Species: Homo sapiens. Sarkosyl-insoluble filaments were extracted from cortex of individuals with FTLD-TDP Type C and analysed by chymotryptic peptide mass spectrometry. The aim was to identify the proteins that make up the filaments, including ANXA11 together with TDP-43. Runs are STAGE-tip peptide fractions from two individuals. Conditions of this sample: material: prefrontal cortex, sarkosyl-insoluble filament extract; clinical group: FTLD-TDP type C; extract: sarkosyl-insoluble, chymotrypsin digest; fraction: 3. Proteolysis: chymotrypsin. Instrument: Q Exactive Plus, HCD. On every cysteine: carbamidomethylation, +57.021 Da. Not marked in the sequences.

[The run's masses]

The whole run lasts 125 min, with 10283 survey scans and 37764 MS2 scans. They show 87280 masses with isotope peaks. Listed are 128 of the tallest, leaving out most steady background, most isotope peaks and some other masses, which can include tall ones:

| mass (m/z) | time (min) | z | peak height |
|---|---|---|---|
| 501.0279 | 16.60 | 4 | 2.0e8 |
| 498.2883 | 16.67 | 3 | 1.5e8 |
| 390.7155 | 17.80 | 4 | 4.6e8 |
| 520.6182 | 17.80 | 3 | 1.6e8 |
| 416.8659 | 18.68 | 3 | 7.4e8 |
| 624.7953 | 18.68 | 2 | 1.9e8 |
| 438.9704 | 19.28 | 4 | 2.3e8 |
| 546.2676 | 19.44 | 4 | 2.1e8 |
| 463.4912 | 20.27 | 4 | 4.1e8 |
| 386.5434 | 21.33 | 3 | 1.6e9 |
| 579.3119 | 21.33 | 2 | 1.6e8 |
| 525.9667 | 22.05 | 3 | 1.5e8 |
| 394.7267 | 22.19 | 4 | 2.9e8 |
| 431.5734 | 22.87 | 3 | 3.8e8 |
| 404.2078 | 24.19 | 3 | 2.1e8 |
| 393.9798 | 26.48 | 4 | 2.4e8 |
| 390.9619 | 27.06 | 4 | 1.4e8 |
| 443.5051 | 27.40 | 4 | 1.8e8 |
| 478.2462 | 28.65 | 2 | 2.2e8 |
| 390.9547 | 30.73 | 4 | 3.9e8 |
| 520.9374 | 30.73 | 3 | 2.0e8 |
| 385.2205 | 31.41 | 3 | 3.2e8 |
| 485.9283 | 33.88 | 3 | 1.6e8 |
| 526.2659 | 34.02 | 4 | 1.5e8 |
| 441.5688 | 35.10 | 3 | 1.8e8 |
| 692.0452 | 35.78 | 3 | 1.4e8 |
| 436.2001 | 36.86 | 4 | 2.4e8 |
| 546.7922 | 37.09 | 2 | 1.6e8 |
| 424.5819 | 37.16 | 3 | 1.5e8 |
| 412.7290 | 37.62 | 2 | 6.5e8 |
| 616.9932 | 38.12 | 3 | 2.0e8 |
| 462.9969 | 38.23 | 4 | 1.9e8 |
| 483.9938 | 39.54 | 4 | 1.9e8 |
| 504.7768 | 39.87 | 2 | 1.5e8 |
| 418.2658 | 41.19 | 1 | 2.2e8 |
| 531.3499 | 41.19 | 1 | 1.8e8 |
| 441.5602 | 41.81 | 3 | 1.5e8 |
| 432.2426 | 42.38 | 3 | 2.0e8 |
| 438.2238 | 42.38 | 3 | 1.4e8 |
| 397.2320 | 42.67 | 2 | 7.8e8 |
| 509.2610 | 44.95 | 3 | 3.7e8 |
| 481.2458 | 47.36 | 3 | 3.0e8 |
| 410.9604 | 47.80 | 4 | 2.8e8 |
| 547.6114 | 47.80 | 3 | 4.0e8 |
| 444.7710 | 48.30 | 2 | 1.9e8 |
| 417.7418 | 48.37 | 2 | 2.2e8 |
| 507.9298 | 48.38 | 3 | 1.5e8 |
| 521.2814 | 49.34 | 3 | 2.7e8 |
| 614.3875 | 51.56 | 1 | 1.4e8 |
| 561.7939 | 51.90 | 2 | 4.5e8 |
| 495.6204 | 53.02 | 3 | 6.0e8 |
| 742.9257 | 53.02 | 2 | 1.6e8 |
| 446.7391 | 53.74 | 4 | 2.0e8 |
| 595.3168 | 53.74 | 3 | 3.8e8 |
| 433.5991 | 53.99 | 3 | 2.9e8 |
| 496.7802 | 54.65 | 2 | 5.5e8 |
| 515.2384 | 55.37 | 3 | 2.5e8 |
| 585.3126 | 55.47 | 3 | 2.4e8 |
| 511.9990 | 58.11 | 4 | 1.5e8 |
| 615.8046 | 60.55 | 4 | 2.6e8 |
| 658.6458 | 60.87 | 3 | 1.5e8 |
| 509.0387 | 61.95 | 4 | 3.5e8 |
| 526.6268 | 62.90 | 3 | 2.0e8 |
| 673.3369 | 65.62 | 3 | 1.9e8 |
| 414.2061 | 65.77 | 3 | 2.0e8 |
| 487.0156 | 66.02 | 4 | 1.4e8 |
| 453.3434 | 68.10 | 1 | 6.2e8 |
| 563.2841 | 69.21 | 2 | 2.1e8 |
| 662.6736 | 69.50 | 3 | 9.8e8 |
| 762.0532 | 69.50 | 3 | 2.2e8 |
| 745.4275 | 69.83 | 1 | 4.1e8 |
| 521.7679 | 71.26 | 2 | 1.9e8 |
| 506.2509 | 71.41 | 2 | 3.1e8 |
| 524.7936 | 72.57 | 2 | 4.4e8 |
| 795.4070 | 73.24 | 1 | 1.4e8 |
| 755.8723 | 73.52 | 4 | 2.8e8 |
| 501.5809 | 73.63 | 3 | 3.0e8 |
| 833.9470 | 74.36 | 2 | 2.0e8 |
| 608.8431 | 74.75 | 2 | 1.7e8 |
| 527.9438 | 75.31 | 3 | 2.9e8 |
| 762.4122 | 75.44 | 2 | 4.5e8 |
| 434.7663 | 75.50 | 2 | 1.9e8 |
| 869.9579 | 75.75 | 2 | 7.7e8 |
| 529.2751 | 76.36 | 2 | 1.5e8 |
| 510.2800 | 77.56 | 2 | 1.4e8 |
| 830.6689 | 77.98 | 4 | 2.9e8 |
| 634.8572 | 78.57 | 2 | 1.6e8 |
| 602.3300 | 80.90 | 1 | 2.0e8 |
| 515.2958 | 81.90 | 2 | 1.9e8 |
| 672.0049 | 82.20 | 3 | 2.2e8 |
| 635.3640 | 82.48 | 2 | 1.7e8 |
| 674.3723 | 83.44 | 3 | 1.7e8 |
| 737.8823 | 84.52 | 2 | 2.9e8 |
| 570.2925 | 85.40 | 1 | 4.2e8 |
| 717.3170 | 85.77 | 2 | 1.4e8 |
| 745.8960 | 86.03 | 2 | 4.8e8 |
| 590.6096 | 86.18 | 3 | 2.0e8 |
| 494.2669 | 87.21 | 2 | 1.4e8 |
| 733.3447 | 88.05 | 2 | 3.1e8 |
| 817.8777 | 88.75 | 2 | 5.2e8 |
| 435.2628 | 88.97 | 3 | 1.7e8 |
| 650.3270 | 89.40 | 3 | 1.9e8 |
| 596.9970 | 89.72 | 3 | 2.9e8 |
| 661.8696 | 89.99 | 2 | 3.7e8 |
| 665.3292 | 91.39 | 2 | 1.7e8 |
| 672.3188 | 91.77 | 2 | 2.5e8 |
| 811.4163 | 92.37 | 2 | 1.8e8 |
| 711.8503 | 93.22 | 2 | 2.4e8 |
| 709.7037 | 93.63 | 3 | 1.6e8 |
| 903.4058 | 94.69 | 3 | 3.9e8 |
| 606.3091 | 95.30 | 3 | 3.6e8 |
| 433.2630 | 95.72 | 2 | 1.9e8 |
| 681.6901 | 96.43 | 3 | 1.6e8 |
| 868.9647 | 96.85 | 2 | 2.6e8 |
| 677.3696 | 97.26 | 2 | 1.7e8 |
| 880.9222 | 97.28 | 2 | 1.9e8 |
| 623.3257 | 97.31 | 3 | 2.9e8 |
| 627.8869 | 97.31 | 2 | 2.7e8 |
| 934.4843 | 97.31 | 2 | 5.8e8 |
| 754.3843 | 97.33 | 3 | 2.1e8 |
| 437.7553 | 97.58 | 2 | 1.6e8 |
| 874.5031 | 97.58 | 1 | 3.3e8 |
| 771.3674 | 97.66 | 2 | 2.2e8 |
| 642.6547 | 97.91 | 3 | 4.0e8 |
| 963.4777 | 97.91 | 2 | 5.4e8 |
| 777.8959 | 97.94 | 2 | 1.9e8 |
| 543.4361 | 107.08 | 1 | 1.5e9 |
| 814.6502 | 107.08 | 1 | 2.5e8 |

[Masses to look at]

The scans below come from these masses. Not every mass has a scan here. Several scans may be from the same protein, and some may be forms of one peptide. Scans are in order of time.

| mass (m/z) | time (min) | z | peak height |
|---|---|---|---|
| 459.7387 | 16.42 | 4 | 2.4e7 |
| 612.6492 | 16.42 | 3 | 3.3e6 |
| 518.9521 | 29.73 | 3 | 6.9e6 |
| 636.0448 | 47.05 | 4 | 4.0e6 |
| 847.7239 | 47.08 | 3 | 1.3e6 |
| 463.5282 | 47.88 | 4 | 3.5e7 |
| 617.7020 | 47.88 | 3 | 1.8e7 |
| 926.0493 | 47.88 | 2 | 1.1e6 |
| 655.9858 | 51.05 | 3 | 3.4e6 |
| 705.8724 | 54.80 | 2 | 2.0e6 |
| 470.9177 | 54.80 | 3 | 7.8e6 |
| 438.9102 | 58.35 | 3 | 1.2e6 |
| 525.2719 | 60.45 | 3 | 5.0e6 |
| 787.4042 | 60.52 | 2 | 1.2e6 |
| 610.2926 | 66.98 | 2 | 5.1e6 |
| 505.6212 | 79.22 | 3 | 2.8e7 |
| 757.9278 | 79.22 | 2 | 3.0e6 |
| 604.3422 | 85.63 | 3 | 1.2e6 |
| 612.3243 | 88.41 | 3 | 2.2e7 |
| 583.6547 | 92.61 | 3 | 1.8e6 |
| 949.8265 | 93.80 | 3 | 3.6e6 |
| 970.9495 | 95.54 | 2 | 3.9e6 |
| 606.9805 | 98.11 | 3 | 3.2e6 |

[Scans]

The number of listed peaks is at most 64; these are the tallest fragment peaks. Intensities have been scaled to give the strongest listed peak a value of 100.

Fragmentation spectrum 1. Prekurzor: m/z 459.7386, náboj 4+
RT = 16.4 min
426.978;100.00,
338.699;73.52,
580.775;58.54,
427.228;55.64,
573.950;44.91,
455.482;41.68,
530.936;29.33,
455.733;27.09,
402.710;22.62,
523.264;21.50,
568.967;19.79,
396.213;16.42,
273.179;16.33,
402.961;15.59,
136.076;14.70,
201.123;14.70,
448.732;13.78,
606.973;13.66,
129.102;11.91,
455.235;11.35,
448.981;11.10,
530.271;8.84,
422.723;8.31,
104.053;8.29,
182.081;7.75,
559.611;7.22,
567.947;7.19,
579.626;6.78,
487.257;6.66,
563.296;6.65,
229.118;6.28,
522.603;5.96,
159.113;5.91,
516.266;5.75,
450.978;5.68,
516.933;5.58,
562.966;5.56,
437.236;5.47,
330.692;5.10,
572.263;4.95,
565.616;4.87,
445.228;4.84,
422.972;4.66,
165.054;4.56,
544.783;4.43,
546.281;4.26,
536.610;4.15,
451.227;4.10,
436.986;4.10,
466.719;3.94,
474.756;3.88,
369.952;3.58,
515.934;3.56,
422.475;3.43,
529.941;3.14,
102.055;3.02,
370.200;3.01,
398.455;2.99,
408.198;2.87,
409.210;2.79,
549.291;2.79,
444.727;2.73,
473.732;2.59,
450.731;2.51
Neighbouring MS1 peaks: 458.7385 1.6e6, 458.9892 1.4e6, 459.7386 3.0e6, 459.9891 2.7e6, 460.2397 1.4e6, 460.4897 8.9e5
Matches:
- VETKRRCDDLTRRM, probability 90%
Matched peaks:
E immonium	102.055
M immonium	104.053
a2	201.123
b2	229.118
y5^2	338.699
y6^2	396.213
y12^4	402.710
y12^4 M+1	402.961
y9^3	408.198
y7-18^2	444.727
y3-17	445.228
p-18^4	455.235
p-17^4	455.482
p-17^4 M+1	455.733
b8^2	523.264
y12^3	536.610
y4-17	546.281
b13^3	562.966
b13^3 M+1	563.296
b9-17^2	572.263
y13^3	579.626
b9^2	580.775

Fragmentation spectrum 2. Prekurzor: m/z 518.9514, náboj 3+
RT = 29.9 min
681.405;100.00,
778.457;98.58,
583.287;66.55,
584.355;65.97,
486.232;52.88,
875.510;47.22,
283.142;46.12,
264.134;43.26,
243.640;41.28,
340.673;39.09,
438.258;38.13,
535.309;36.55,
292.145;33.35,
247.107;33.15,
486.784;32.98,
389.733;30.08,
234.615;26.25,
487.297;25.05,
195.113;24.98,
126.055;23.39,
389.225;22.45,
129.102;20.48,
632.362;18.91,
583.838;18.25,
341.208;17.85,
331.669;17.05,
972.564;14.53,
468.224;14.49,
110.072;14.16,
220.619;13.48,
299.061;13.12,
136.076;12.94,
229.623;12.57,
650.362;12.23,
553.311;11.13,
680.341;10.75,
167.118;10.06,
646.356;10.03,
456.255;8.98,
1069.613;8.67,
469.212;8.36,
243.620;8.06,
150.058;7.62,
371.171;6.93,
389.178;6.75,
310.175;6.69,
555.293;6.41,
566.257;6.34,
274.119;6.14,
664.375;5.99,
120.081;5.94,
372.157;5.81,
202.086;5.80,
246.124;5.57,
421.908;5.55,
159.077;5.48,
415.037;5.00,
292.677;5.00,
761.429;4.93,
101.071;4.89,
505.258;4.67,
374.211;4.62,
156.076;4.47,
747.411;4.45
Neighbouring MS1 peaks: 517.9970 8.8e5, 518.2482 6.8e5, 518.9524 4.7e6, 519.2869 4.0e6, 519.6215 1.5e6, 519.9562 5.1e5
Matches:
- QYPPPPPPPPPSRK, probability 99%
Matched peaks:
a1	101.071
y1-18	129.102
Y immonium	136.076
internal PP-28	167.118
internal PP	195.113
a2	264.134
b2-18	274.119
y5^2	292.677
y6^2	341.208
b3-18	371.171
b3-17	372.157
b3	389.178
y7^2	389.733
y12^3	421.908
y8^2	438.258
b4-18	468.224
b4-17	469.212
b4	486.232
y9^2	486.784
y4	487.297
y10^2	535.309
a5	555.293
b5-17	566.257
b5	583.287
y11^2	583.838
y5	584.355
y12^2	632.362
y6-17	664.375
b6	680.341
y6	681.405
y7-17	761.429
y7	778.457
y8	875.510
y9	972.564
y10	1069.613

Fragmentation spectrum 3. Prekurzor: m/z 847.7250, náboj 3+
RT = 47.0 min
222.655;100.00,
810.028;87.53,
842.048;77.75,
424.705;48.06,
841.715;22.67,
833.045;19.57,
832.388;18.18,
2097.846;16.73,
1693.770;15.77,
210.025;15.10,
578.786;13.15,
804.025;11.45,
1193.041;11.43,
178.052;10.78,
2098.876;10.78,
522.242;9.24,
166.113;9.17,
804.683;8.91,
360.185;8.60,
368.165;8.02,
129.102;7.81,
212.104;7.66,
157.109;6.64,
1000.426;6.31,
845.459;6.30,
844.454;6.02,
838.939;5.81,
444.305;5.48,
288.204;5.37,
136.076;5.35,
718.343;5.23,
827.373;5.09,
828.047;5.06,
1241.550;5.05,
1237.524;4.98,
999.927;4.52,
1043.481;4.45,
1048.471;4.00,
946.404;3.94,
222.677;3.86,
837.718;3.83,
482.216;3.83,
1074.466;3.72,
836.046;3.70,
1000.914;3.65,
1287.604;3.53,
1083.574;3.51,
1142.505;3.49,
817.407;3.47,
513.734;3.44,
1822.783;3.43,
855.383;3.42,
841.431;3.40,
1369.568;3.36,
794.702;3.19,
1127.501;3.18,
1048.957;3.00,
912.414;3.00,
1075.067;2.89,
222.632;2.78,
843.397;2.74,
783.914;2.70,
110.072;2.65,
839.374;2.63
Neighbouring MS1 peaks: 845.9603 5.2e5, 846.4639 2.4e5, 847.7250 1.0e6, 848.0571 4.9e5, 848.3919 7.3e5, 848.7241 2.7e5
Matches:
- RTTSSANNPNLMYQDECDRRL, probability 99%
Matched peaks:
Y immonium	136.076
internal NP	212.104
y3^2	222.655
y2	288.204
y5^2	360.185
y6^2	424.705
y3	444.305
y7^2	482.216
b10-17^2	513.734
b10^2	522.242
b11^2	578.786
b7	718.343
b8	832.388
p-18^3	841.715
p-17^3	842.048
y13^2	855.383
y14^2	912.414
y7-17	946.404
b10	1043.481
y17^2	1048.471
y8-17	1074.466
b19^2	1127.501
y19^2	1142.505
y20^2	1193.041
y9-17	1237.524
b12	1287.604
b15	1693.770
b16	1822.783
b18	2097.846

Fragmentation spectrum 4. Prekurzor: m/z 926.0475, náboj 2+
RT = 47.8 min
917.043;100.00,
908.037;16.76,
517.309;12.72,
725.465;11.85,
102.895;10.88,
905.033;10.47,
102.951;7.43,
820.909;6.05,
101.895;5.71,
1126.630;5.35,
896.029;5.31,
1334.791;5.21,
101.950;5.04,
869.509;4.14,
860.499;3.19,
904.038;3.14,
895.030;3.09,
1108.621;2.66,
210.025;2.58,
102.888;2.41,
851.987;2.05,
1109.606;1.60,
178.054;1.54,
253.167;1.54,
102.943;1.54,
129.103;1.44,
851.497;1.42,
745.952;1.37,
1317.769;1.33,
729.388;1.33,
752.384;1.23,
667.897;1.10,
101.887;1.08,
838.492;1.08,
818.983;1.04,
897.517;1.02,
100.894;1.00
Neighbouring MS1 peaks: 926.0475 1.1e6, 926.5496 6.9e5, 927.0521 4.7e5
Matches:
- IRKIVDQIRPDRQTL, probability 90%
Matched peaks:
b2-17	253.167
y4	517.309
b11^2	667.897
b6	725.465
y6	729.388
b12^2	745.952
b14-18^2	851.497
b14-17^2	851.987
b14^2	860.499
y14^2	869.509
p-18^2	917.043
y9-18	1108.621
y9-17	1109.606
y9	1126.630
b11-17	1317.769
b11	1334.791

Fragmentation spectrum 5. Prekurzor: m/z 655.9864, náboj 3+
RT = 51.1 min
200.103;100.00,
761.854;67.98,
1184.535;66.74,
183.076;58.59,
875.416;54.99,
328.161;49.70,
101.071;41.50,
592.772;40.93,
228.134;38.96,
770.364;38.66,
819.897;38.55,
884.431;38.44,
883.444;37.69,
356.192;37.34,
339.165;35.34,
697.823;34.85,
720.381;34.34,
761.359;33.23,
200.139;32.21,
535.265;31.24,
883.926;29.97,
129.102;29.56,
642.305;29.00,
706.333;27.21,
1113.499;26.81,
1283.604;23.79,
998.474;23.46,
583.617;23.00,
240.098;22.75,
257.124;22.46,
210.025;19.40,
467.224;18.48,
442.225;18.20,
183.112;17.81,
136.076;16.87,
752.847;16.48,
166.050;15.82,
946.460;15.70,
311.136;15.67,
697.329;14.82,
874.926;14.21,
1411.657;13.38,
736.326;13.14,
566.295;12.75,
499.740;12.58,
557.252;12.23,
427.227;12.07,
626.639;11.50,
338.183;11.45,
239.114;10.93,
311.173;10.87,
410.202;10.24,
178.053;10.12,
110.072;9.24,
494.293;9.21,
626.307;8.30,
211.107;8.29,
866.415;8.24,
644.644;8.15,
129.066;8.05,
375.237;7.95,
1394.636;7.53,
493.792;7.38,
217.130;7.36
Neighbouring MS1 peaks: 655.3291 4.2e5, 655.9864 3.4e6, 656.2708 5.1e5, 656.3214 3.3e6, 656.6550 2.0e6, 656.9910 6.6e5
Matches:
- AQQVQQVADDYGKCSRL, probability 99%
Matched peaks:
Q immonium	101.071
Y immonium	136.076
b2-17	183.076
b2	200.103
internal QV-28	200.139
internal QV	228.134
internal QQ	257.124
b3-17	311.136
b3	328.161
internal QQV	356.192
y3	375.237
b4-17	410.202
b4	427.227
y7^2	442.225
y8^2	499.740
y4	535.265
y9^2	557.252
y10^2	592.772
y11^2	642.305
y12-18^2	697.329
y12-17^2	697.823
y12^2	706.333
y6	720.381
y13-18^2	761.359
y13-17^2	761.854
y13^2	770.364
y14^2	819.897
y7-17	866.415
y15-18^2	874.926
y15-17^2	875.416
y7	883.444
y15^2	883.926
y15^2 M+1	884.431
y8	998.474
y9	1113.499
y10	1184.535
y11	1283.604
y12-17	1394.636
y12	1411.657

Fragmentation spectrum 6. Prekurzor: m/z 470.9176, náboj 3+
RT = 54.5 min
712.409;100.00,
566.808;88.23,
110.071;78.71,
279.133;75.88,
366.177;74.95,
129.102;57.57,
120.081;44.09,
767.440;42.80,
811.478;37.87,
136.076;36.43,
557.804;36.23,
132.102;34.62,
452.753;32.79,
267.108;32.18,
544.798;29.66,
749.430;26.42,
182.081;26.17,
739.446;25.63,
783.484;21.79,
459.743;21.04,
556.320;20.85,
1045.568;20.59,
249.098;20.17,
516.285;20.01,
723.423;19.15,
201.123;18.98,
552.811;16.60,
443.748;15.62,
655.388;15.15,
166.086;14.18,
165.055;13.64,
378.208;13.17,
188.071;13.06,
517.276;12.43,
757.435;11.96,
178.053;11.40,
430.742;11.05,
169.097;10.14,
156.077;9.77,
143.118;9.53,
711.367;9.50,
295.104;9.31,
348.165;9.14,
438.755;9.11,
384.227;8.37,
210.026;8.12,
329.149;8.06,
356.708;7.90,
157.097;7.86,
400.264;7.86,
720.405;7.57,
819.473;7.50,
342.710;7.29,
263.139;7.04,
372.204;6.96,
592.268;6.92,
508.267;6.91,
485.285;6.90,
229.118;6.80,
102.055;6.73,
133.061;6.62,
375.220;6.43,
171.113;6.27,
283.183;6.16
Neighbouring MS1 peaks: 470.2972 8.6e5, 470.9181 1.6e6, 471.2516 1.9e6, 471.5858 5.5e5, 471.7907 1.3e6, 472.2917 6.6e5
Matches:
- VEHPEVARLTPY, probability 99%
Matched peaks:
E immonium	102.055
H immonium	110.071
Y immonium	136.076
y1	182.081
a2	201.123
b2	229.118
y2	279.133
b3-18	348.165
b3	366.177
b8^2	459.743
b9^2	516.285
b10-18^2	557.804
b10^2	566.808
b5	592.268
y6	720.405
y7	819.473
y9	1045.568

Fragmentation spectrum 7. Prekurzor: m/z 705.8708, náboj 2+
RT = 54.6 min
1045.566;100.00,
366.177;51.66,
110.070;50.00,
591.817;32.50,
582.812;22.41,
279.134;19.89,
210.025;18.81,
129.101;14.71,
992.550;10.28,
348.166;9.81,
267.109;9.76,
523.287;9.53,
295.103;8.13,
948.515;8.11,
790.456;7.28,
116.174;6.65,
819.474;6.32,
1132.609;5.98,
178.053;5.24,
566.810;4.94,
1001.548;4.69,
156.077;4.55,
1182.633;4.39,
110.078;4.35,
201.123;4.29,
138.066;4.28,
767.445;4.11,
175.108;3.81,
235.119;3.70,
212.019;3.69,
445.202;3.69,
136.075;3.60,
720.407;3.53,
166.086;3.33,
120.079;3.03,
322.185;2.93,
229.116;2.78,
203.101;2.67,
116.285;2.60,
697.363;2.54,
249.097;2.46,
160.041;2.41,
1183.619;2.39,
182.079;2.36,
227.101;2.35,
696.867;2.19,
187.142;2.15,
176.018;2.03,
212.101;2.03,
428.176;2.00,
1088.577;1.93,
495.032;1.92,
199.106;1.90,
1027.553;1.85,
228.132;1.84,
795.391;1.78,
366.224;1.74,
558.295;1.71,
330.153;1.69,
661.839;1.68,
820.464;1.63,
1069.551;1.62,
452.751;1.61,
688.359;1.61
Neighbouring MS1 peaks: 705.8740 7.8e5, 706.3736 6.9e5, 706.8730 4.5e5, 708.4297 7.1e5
Same neutral mass as scan 6, at another charge and at about the same time. The peaks in common include that scan's b2, b3, b10^2, y1, y2, y6, y7 and y9.
Matches:
- VEHPEVARLTPY, probability 99%
Matched peaks:
H immonium	110.070
Y immonium	136.075
y1	182.079
internal TP	199.106
a2	201.123
internal PE	227.101
b2	229.116
internal HP	235.119
internal EH-18	249.097
internal EH	267.109
y2	279.134
b3-18	348.166
b3	366.177
y9^2	523.287
b10-17^2	558.295
b10^2	566.810
y10-18^2	582.812
y10^2	591.817
p-18^2	696.867
p-17^2	697.363
y6	720.407
y7	819.474
y8	948.515
y9-18	1027.553
y9	1045.566
b10	1132.609
y10	1182.633

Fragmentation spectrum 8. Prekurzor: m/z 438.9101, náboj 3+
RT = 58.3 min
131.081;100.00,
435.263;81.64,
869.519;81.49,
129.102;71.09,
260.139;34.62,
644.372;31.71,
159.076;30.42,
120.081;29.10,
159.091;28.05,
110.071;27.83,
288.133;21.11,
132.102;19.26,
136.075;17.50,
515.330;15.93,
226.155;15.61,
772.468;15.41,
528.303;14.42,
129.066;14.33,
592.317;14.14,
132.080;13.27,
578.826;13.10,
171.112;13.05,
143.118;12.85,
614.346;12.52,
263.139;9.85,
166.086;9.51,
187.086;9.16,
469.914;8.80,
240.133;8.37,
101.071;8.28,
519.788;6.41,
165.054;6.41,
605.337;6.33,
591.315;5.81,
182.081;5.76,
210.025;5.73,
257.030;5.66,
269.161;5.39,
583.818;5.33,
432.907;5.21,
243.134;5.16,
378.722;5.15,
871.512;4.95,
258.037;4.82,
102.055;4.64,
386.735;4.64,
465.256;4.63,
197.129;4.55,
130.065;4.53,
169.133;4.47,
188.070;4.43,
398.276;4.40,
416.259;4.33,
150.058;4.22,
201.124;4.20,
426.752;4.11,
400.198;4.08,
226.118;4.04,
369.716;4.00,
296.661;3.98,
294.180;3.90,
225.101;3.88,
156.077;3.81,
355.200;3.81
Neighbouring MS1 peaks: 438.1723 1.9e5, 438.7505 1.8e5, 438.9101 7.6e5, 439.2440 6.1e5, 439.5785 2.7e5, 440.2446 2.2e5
Matches:
- SATWPKEVRQL, probability 99%
Matched peaks:
Q immonium	101.071
E immonium	102.055
a2	131.081
y1	132.102
b2	159.076
W immonium	159.091
internal PK	226.155
y2-17	243.134
internal TW-28	260.139
internal TW	288.133
y6^2	386.735
y3	416.259
y7-17^2	426.752
p-18^3	432.907
y7^2	435.263
y4	515.330
y8-17^2	519.788
y8^2	528.303
y9^2	578.826
b10^2	592.317
y10-18^2	605.337
y10^2	614.346
y5	644.372
y6	772.468
y7	869.519

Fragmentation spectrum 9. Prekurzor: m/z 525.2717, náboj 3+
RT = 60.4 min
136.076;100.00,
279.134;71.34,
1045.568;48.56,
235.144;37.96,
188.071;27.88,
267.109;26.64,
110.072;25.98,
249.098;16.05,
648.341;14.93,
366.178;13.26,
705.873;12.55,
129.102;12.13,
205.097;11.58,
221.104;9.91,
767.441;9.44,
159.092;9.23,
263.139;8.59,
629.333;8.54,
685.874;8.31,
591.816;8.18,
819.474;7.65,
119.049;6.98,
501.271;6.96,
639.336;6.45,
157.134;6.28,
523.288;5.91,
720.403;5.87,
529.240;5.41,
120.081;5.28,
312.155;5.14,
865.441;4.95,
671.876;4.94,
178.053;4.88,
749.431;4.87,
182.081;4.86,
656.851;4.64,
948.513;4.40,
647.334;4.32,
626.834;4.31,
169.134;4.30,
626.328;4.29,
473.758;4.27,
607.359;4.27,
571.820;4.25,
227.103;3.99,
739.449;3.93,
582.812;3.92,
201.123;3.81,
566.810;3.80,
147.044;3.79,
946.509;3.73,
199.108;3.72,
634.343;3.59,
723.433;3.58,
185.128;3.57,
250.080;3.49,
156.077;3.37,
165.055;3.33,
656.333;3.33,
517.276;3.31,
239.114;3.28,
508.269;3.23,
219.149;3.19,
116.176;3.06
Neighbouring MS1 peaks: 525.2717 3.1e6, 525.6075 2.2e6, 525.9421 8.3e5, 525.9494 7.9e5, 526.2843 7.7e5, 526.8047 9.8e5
Relative to scan 6, this peptide measures about 163.06 Da heavier. Shared peaks include scan 6's y1, y2, y6, y7 and y9. Moved by the same mass, divided by the ion's charge: scan 6's b3 to 529.240 (b4 here), b10^2 to 648.341 (b11^2 here).
Matches:
- YVEHPEVARLTPY, probability 99%
Matched peaks:
H immonium	110.072
Y immonium	136.076
y1	182.081
internal TP	199.108
internal PE	227.103
a2	235.144
internal EH-28	239.114
internal EH-18	249.098
b2	263.139
internal EH	267.109
y2	279.134
internal VEH	366.178
y9^2	523.288
b4	529.240
y10-18^2	582.812
y10^2	591.816
b11-18^2	639.336
y11-18^2	647.334
b11^2	648.341
y11^2	656.333
y12^2	705.873
y6	720.403
y7	819.474
y8	948.513
y9	1045.568

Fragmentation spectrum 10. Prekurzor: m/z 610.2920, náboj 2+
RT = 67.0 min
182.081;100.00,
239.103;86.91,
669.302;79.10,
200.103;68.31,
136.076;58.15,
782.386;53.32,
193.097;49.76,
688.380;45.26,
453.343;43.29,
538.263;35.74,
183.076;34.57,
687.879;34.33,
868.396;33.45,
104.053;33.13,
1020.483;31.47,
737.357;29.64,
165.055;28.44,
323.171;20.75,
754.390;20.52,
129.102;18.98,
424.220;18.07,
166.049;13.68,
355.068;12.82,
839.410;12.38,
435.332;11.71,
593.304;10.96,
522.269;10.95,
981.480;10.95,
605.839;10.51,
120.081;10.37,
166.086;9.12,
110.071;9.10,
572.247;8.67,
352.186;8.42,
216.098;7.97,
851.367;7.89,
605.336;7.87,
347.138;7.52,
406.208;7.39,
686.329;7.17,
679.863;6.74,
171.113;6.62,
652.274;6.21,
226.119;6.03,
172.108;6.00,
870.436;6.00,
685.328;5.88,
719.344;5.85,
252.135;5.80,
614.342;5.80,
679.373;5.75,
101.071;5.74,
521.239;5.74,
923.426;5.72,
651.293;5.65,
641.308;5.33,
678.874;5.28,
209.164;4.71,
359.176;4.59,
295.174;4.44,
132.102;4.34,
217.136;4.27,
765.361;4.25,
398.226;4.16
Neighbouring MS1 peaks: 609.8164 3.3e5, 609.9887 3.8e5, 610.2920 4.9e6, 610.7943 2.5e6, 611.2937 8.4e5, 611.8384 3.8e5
Matches:
- AQPPGATNMIGY, probability 99%
Matched peaks:
Q immonium	101.071
M immonium	104.053
Y immonium	136.076
internal IG	171.113
a2	172.108
y1	182.081
b2-17	183.076
b2	200.103
internal TN	216.098
internal QP	226.119
y2	239.103
internal PPG	252.135
internal QPP	323.171
internal TNM	347.138
y3	352.186
internal NMI	359.176
internal PPGAT	424.220
b6	522.269
internal PPGATN	538.263
internal PGATNM	572.247
b8-18	719.344
b8	737.357
b9-17	851.367
b9	868.396
y9	923.426
b10	981.480
y10	1020.483

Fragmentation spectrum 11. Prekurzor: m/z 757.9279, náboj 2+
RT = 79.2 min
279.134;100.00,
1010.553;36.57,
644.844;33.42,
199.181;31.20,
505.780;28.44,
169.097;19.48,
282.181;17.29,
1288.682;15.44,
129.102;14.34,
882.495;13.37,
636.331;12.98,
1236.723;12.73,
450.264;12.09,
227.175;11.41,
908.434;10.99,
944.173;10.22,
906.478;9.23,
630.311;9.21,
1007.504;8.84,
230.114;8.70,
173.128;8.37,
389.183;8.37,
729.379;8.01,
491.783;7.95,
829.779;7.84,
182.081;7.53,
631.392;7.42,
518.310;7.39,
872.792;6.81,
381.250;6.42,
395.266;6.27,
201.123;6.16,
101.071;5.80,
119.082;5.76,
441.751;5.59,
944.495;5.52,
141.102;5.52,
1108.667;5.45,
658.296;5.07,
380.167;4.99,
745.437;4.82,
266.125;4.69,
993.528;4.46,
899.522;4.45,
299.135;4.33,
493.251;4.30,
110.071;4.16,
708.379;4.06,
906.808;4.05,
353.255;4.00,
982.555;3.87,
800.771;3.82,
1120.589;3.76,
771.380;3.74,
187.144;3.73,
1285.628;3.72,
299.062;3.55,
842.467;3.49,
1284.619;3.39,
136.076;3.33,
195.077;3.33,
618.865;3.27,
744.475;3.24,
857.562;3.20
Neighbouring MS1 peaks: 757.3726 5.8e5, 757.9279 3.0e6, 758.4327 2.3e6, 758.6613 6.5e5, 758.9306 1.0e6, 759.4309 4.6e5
Matches:
- LLPAIVHINHQPY, probability 99%
Matched peaks:
Q immonium	101.071
H immonium	110.071
Y immonium	136.076
internal PA-28	141.102
internal PA	169.097
y1	182.081
a2	199.181
b2	227.175
internal HQ	266.125
y2	279.134
internal LPA	282.181
internal NHQ	380.167
internal PAIV	381.250
y3-18	389.183
b4	395.266
internal INHQ	493.251
internal PAIVH	518.310
b11^2	618.865
internal PAIVHI	631.392
y11-17^2	636.331
y11^2	644.844
y5	658.296
b7	744.475
y6	771.380
b8	857.562
y7	908.434
y8	1007.504
b10	1108.667
y9	1120.589
b11	1236.723
y11	1288.682

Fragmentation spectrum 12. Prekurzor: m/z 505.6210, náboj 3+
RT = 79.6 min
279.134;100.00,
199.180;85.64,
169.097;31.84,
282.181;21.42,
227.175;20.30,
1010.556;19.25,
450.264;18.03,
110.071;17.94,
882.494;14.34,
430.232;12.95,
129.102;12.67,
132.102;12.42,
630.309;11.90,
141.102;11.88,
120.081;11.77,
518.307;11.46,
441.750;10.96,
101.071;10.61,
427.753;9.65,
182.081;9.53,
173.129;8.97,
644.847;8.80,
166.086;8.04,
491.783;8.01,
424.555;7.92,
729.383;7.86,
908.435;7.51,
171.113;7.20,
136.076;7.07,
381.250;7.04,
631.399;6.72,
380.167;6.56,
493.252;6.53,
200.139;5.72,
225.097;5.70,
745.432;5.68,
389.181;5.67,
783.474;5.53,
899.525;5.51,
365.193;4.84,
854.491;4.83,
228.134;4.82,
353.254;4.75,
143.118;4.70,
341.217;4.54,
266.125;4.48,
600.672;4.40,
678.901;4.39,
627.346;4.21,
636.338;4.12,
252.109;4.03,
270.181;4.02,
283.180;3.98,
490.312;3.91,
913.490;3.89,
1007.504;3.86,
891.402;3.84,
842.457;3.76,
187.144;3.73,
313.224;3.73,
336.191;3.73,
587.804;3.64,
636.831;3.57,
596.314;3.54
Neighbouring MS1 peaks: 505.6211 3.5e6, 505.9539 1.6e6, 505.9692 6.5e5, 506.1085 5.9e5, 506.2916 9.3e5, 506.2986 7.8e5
The same neutral mass as scan 11, at another charge and at about the same time. Recurring here: scan 11's b2, y1, y2, y7, y8 and y11^2.
Matches:
- LLPAIVHINHQPY, probability 99%
Matched peaks:
Q immonium	101.071
H immonium	110.071
Y immonium	136.076
y1	182.081
a2	199.180
b2	227.175
y2	279.134
internal LPA	282.181
internal HIN	365.193
internal NHQ	380.167
internal PAIV	381.250
y3-18	389.181
y11^3	430.232
internal INHQ	493.252
internal PAIVH	518.307
y10-17^2	587.804
y10^2	596.314
y11^2	644.847
y7-17	891.402
y7	908.435
y8	1007.504

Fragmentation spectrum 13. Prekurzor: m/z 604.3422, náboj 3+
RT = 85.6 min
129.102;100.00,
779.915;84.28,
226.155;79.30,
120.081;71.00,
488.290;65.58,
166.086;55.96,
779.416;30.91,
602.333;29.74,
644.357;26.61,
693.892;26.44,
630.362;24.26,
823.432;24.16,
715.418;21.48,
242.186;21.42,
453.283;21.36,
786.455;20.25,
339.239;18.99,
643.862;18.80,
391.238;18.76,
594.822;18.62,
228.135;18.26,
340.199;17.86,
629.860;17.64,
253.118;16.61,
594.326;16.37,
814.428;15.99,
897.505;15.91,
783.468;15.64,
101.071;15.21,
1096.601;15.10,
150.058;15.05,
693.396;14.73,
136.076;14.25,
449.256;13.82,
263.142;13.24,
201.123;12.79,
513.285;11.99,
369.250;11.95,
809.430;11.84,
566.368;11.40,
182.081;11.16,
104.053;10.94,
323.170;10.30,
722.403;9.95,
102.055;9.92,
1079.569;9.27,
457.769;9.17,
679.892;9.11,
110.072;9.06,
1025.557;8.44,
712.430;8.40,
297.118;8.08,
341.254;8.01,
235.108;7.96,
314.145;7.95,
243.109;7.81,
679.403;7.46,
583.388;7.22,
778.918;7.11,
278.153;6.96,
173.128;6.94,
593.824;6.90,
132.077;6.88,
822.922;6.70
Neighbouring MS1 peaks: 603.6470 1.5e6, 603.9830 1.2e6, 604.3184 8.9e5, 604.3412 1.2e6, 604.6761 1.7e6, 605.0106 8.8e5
Matches:
- IKVLEEANQAINPKLM, probability 99%
Matched peaks:
Q immonium	101.071
E immonium	102.055
M immonium	104.053
y1	150.058
b2	242.186
y2	263.142
internal ANQ	314.145
internal PKL	339.239
internal NPK	340.199
b3	341.254
y3	391.238
b8^2	449.256
internal INPK	453.283
y4	488.290
b9^2	513.285
b5	583.388
y5	602.333
b6	712.430
y6	715.418
b7	783.468
y7	786.455
b8	897.505
b9	1025.557
b10-17	1079.569
b10	1096.601

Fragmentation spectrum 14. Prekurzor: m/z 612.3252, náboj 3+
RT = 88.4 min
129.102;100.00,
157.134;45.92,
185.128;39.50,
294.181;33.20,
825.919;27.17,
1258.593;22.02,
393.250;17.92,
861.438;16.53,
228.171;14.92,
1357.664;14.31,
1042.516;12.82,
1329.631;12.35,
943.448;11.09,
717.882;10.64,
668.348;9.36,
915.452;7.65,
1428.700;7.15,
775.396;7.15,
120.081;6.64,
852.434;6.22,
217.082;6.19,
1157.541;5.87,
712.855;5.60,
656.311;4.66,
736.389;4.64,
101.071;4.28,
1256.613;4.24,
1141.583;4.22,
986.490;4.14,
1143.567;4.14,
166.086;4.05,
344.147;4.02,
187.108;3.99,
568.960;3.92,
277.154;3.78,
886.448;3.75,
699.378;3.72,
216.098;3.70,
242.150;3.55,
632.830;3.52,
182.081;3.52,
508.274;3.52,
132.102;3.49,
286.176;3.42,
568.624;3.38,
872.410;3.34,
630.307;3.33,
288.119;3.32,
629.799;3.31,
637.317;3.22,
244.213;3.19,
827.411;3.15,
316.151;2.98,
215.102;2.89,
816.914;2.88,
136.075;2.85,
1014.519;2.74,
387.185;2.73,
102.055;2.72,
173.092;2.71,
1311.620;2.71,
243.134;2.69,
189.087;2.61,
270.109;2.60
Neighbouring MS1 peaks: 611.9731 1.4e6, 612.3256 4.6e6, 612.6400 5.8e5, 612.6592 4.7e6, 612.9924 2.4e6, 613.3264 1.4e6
Matches:
- IATDVASRGLDVEDVKF, probability 98%
Matched peaks:
E immonium	102.055
F immonium	120.081
a2	157.134
y1	166.086
internal AT	173.092
b2	185.128
internal DV-28	187.108
internal TD-28	189.087
internal DV	215.102
internal TD	217.082
internal VK	228.171
internal ATD-18	270.109
y2-17	277.154
b3	286.176
internal ATD	288.119
y2	294.181
internal TDV	316.151
internal DVE	344.147
internal ATDV	387.185
y3	393.250
y4	508.274
y11^2	632.830
y5	637.317
y12^2	668.348
b14-18^2	712.855
y13^2	717.882
y6	736.389
y14^2	775.396
y15-18^2	816.914
y15^2	825.919
y16-18^2	852.434
y16^2	861.438

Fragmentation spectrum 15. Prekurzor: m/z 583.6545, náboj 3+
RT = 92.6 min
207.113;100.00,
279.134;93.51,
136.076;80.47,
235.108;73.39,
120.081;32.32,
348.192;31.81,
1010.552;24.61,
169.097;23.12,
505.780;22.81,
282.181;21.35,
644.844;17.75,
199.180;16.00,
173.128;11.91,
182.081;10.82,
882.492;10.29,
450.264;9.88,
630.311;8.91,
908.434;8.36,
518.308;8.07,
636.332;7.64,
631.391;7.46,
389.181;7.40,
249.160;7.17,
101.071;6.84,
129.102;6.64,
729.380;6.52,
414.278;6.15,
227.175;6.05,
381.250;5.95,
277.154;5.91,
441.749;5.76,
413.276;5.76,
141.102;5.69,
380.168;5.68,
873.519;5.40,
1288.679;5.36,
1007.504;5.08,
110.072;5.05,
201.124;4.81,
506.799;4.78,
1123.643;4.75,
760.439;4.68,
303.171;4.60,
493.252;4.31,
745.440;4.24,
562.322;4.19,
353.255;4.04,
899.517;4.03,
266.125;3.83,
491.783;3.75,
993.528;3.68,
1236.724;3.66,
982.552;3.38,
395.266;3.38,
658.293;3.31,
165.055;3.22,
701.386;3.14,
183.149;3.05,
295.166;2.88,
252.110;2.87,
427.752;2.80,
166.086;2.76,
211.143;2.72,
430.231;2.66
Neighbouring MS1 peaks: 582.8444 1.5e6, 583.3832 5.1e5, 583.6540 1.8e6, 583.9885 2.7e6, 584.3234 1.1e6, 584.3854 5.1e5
Against scan 11, this peptide measures about 234.10 Da heavier. Shared peaks include scan 11's y1, y2, y5, y7, y8, y11 and y11^2.
Matches:
- AYLLPAIVHINHQPY, probability 99%
Matched peaks:
Q immonium	101.071
H immonium	110.072
Y immonium	136.076
internal PA-28	141.102
internal PA	169.097
y1	182.081
internal LP-28	183.149
internal LL-28	199.180
a2	207.113
internal LP	211.143
internal LL	227.175
b2	235.108
internal YL-28	249.160
internal NH	252.110
internal HQ	266.125
internal YL	277.154
y2	279.134
internal LPA	282.181
b3	348.192
internal NHQ	380.168
internal PAIV	381.250
y3-18	389.181
internal LLPA	395.266
internal INHQ	493.252
internal PAIVH	518.308
internal PAIVHI	631.391
y11-17^2	636.332
y11^2	644.844
y5	658.293
y12^2	701.386
y7	908.434
y8	1007.504
y11	1288.679

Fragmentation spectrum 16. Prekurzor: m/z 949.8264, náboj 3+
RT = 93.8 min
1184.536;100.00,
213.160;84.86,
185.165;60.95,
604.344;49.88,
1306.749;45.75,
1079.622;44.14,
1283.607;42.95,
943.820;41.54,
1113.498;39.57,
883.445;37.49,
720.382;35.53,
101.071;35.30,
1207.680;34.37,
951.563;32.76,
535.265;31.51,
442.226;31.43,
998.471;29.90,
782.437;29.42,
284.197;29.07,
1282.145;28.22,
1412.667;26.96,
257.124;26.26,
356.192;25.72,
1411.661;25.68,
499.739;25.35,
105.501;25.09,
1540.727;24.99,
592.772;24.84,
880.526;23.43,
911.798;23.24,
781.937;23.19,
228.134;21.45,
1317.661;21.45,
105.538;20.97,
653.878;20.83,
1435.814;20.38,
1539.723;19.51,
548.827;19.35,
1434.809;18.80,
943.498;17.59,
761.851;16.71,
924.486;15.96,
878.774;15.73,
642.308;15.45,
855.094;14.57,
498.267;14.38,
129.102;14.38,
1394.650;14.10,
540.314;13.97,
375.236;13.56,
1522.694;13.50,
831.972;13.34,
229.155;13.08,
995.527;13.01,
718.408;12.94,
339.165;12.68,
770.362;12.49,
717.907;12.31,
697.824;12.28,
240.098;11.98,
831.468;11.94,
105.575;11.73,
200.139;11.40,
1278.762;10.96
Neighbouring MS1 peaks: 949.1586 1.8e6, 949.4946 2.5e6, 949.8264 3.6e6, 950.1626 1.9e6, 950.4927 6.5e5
Matches:
- VLAPTRELAQQVQQVADDYGKCSRL picked at isotope +2, probability 99%
Matched peaks:
Q immonium	101.071
a2	185.165
internal QV-28	200.139
b2	213.160
internal QV	228.134
internal QQ	257.124
b3	284.197
internal QQV	356.192
y3	375.236
y7^2	442.226
y8^2	499.739
y4	535.265
b10^2	540.314
y10^2	592.772
b11^2	604.344
y11^2	642.308
b12^2	653.878
y12-17^2	697.824
b13^2	717.907
b13^2 M+1	718.408
y6	720.382
y13-17^2	761.851
y13^2	770.362
b14^2	781.937
b14^2 M+1	782.437
b15^2	831.468
b15^2 M+1	831.972
b8	880.526
y7	883.445
b9	951.563
y8	998.471
b10	1079.622
y9	1113.498
y10	1184.536
b11	1207.680
y11	1283.607
b12	1306.749
y12	1411.661
y12 M+1	1412.667
b13	1434.809
b13 M+1	1435.814
y13-17	1522.694
y13	1539.723
y13 M+1	1540.727

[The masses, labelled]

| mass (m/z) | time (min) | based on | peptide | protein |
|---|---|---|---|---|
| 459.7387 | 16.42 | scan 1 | VETKRRCDDLTRRM | DDX17 |
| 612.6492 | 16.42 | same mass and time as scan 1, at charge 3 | VETKRRCDDLTRRM | DDX17 |
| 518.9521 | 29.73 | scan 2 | QYPPPPPPPPPSRK | DDX17 |
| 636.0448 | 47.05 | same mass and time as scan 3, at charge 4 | RTTSSANNPNLMYQDECDRRL | DDX17 |
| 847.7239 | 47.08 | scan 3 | RTTSSANNPNLMYQDECDRRL | DDX17 |
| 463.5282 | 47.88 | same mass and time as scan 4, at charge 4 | IRKIVDQIRPDRQTL | DDX17 (or a close relative) |
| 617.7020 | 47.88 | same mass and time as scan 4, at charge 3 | IRKIVDQIRPDRQTL | DDX17 (or a close relative) |
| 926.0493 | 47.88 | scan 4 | IRKIVDQIRPDRQTL | DDX17 (or a close relative) |
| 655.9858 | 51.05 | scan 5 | AQQVQQVADDYGKCSRL | DDX17 |
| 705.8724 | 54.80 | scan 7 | VEHPEVARLTPY | DDX17 |
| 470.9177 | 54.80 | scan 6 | VEHPEVARLTPY | DDX17 |
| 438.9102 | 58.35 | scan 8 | SATWPKEVRQL | DDX17 (or a close relative) |
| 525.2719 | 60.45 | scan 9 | YVEHPEVARLTPY | DDX17 |
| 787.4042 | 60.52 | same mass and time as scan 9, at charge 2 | YVEHPEVARLTPY | DDX17 |
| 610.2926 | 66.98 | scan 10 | AQPPGATNMIGY | DDX17 |
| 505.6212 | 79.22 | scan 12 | LLPAIVHINHQPY | DDX17 |
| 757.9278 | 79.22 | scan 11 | LLPAIVHINHQPY | DDX17 |
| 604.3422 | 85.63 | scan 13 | IKVLEEANQAINPKLM | DDX17 |
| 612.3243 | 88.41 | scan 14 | IATDVASRGLDVEDVKF | DDX17 (or a close relative) |
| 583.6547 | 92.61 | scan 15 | AYLLPAIVHINHQPY | DDX17 |
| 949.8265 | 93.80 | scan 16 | VLAPTRELAQQVQQVADDYGKCSRL picked at isotope +2 | DDX17 |
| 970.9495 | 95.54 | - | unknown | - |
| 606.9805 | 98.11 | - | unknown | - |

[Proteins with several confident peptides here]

- Scans 1, 2, 3, 4, 5, 6, 7, 8, 9, 10, 11, 12, 13, 14, 15 and 16: 14 peptides of Probable ATP-dependent RNA helicase DDX17 (DDX17, Q92841). These scans cover residues 135-147, 224-238, 249-273, 339-353, 356-366, 425-438, 473-489, 534-549, 568-588, 698-709 and 716-729 of its 729 residues. 3 of the peptides could also come from a close relative.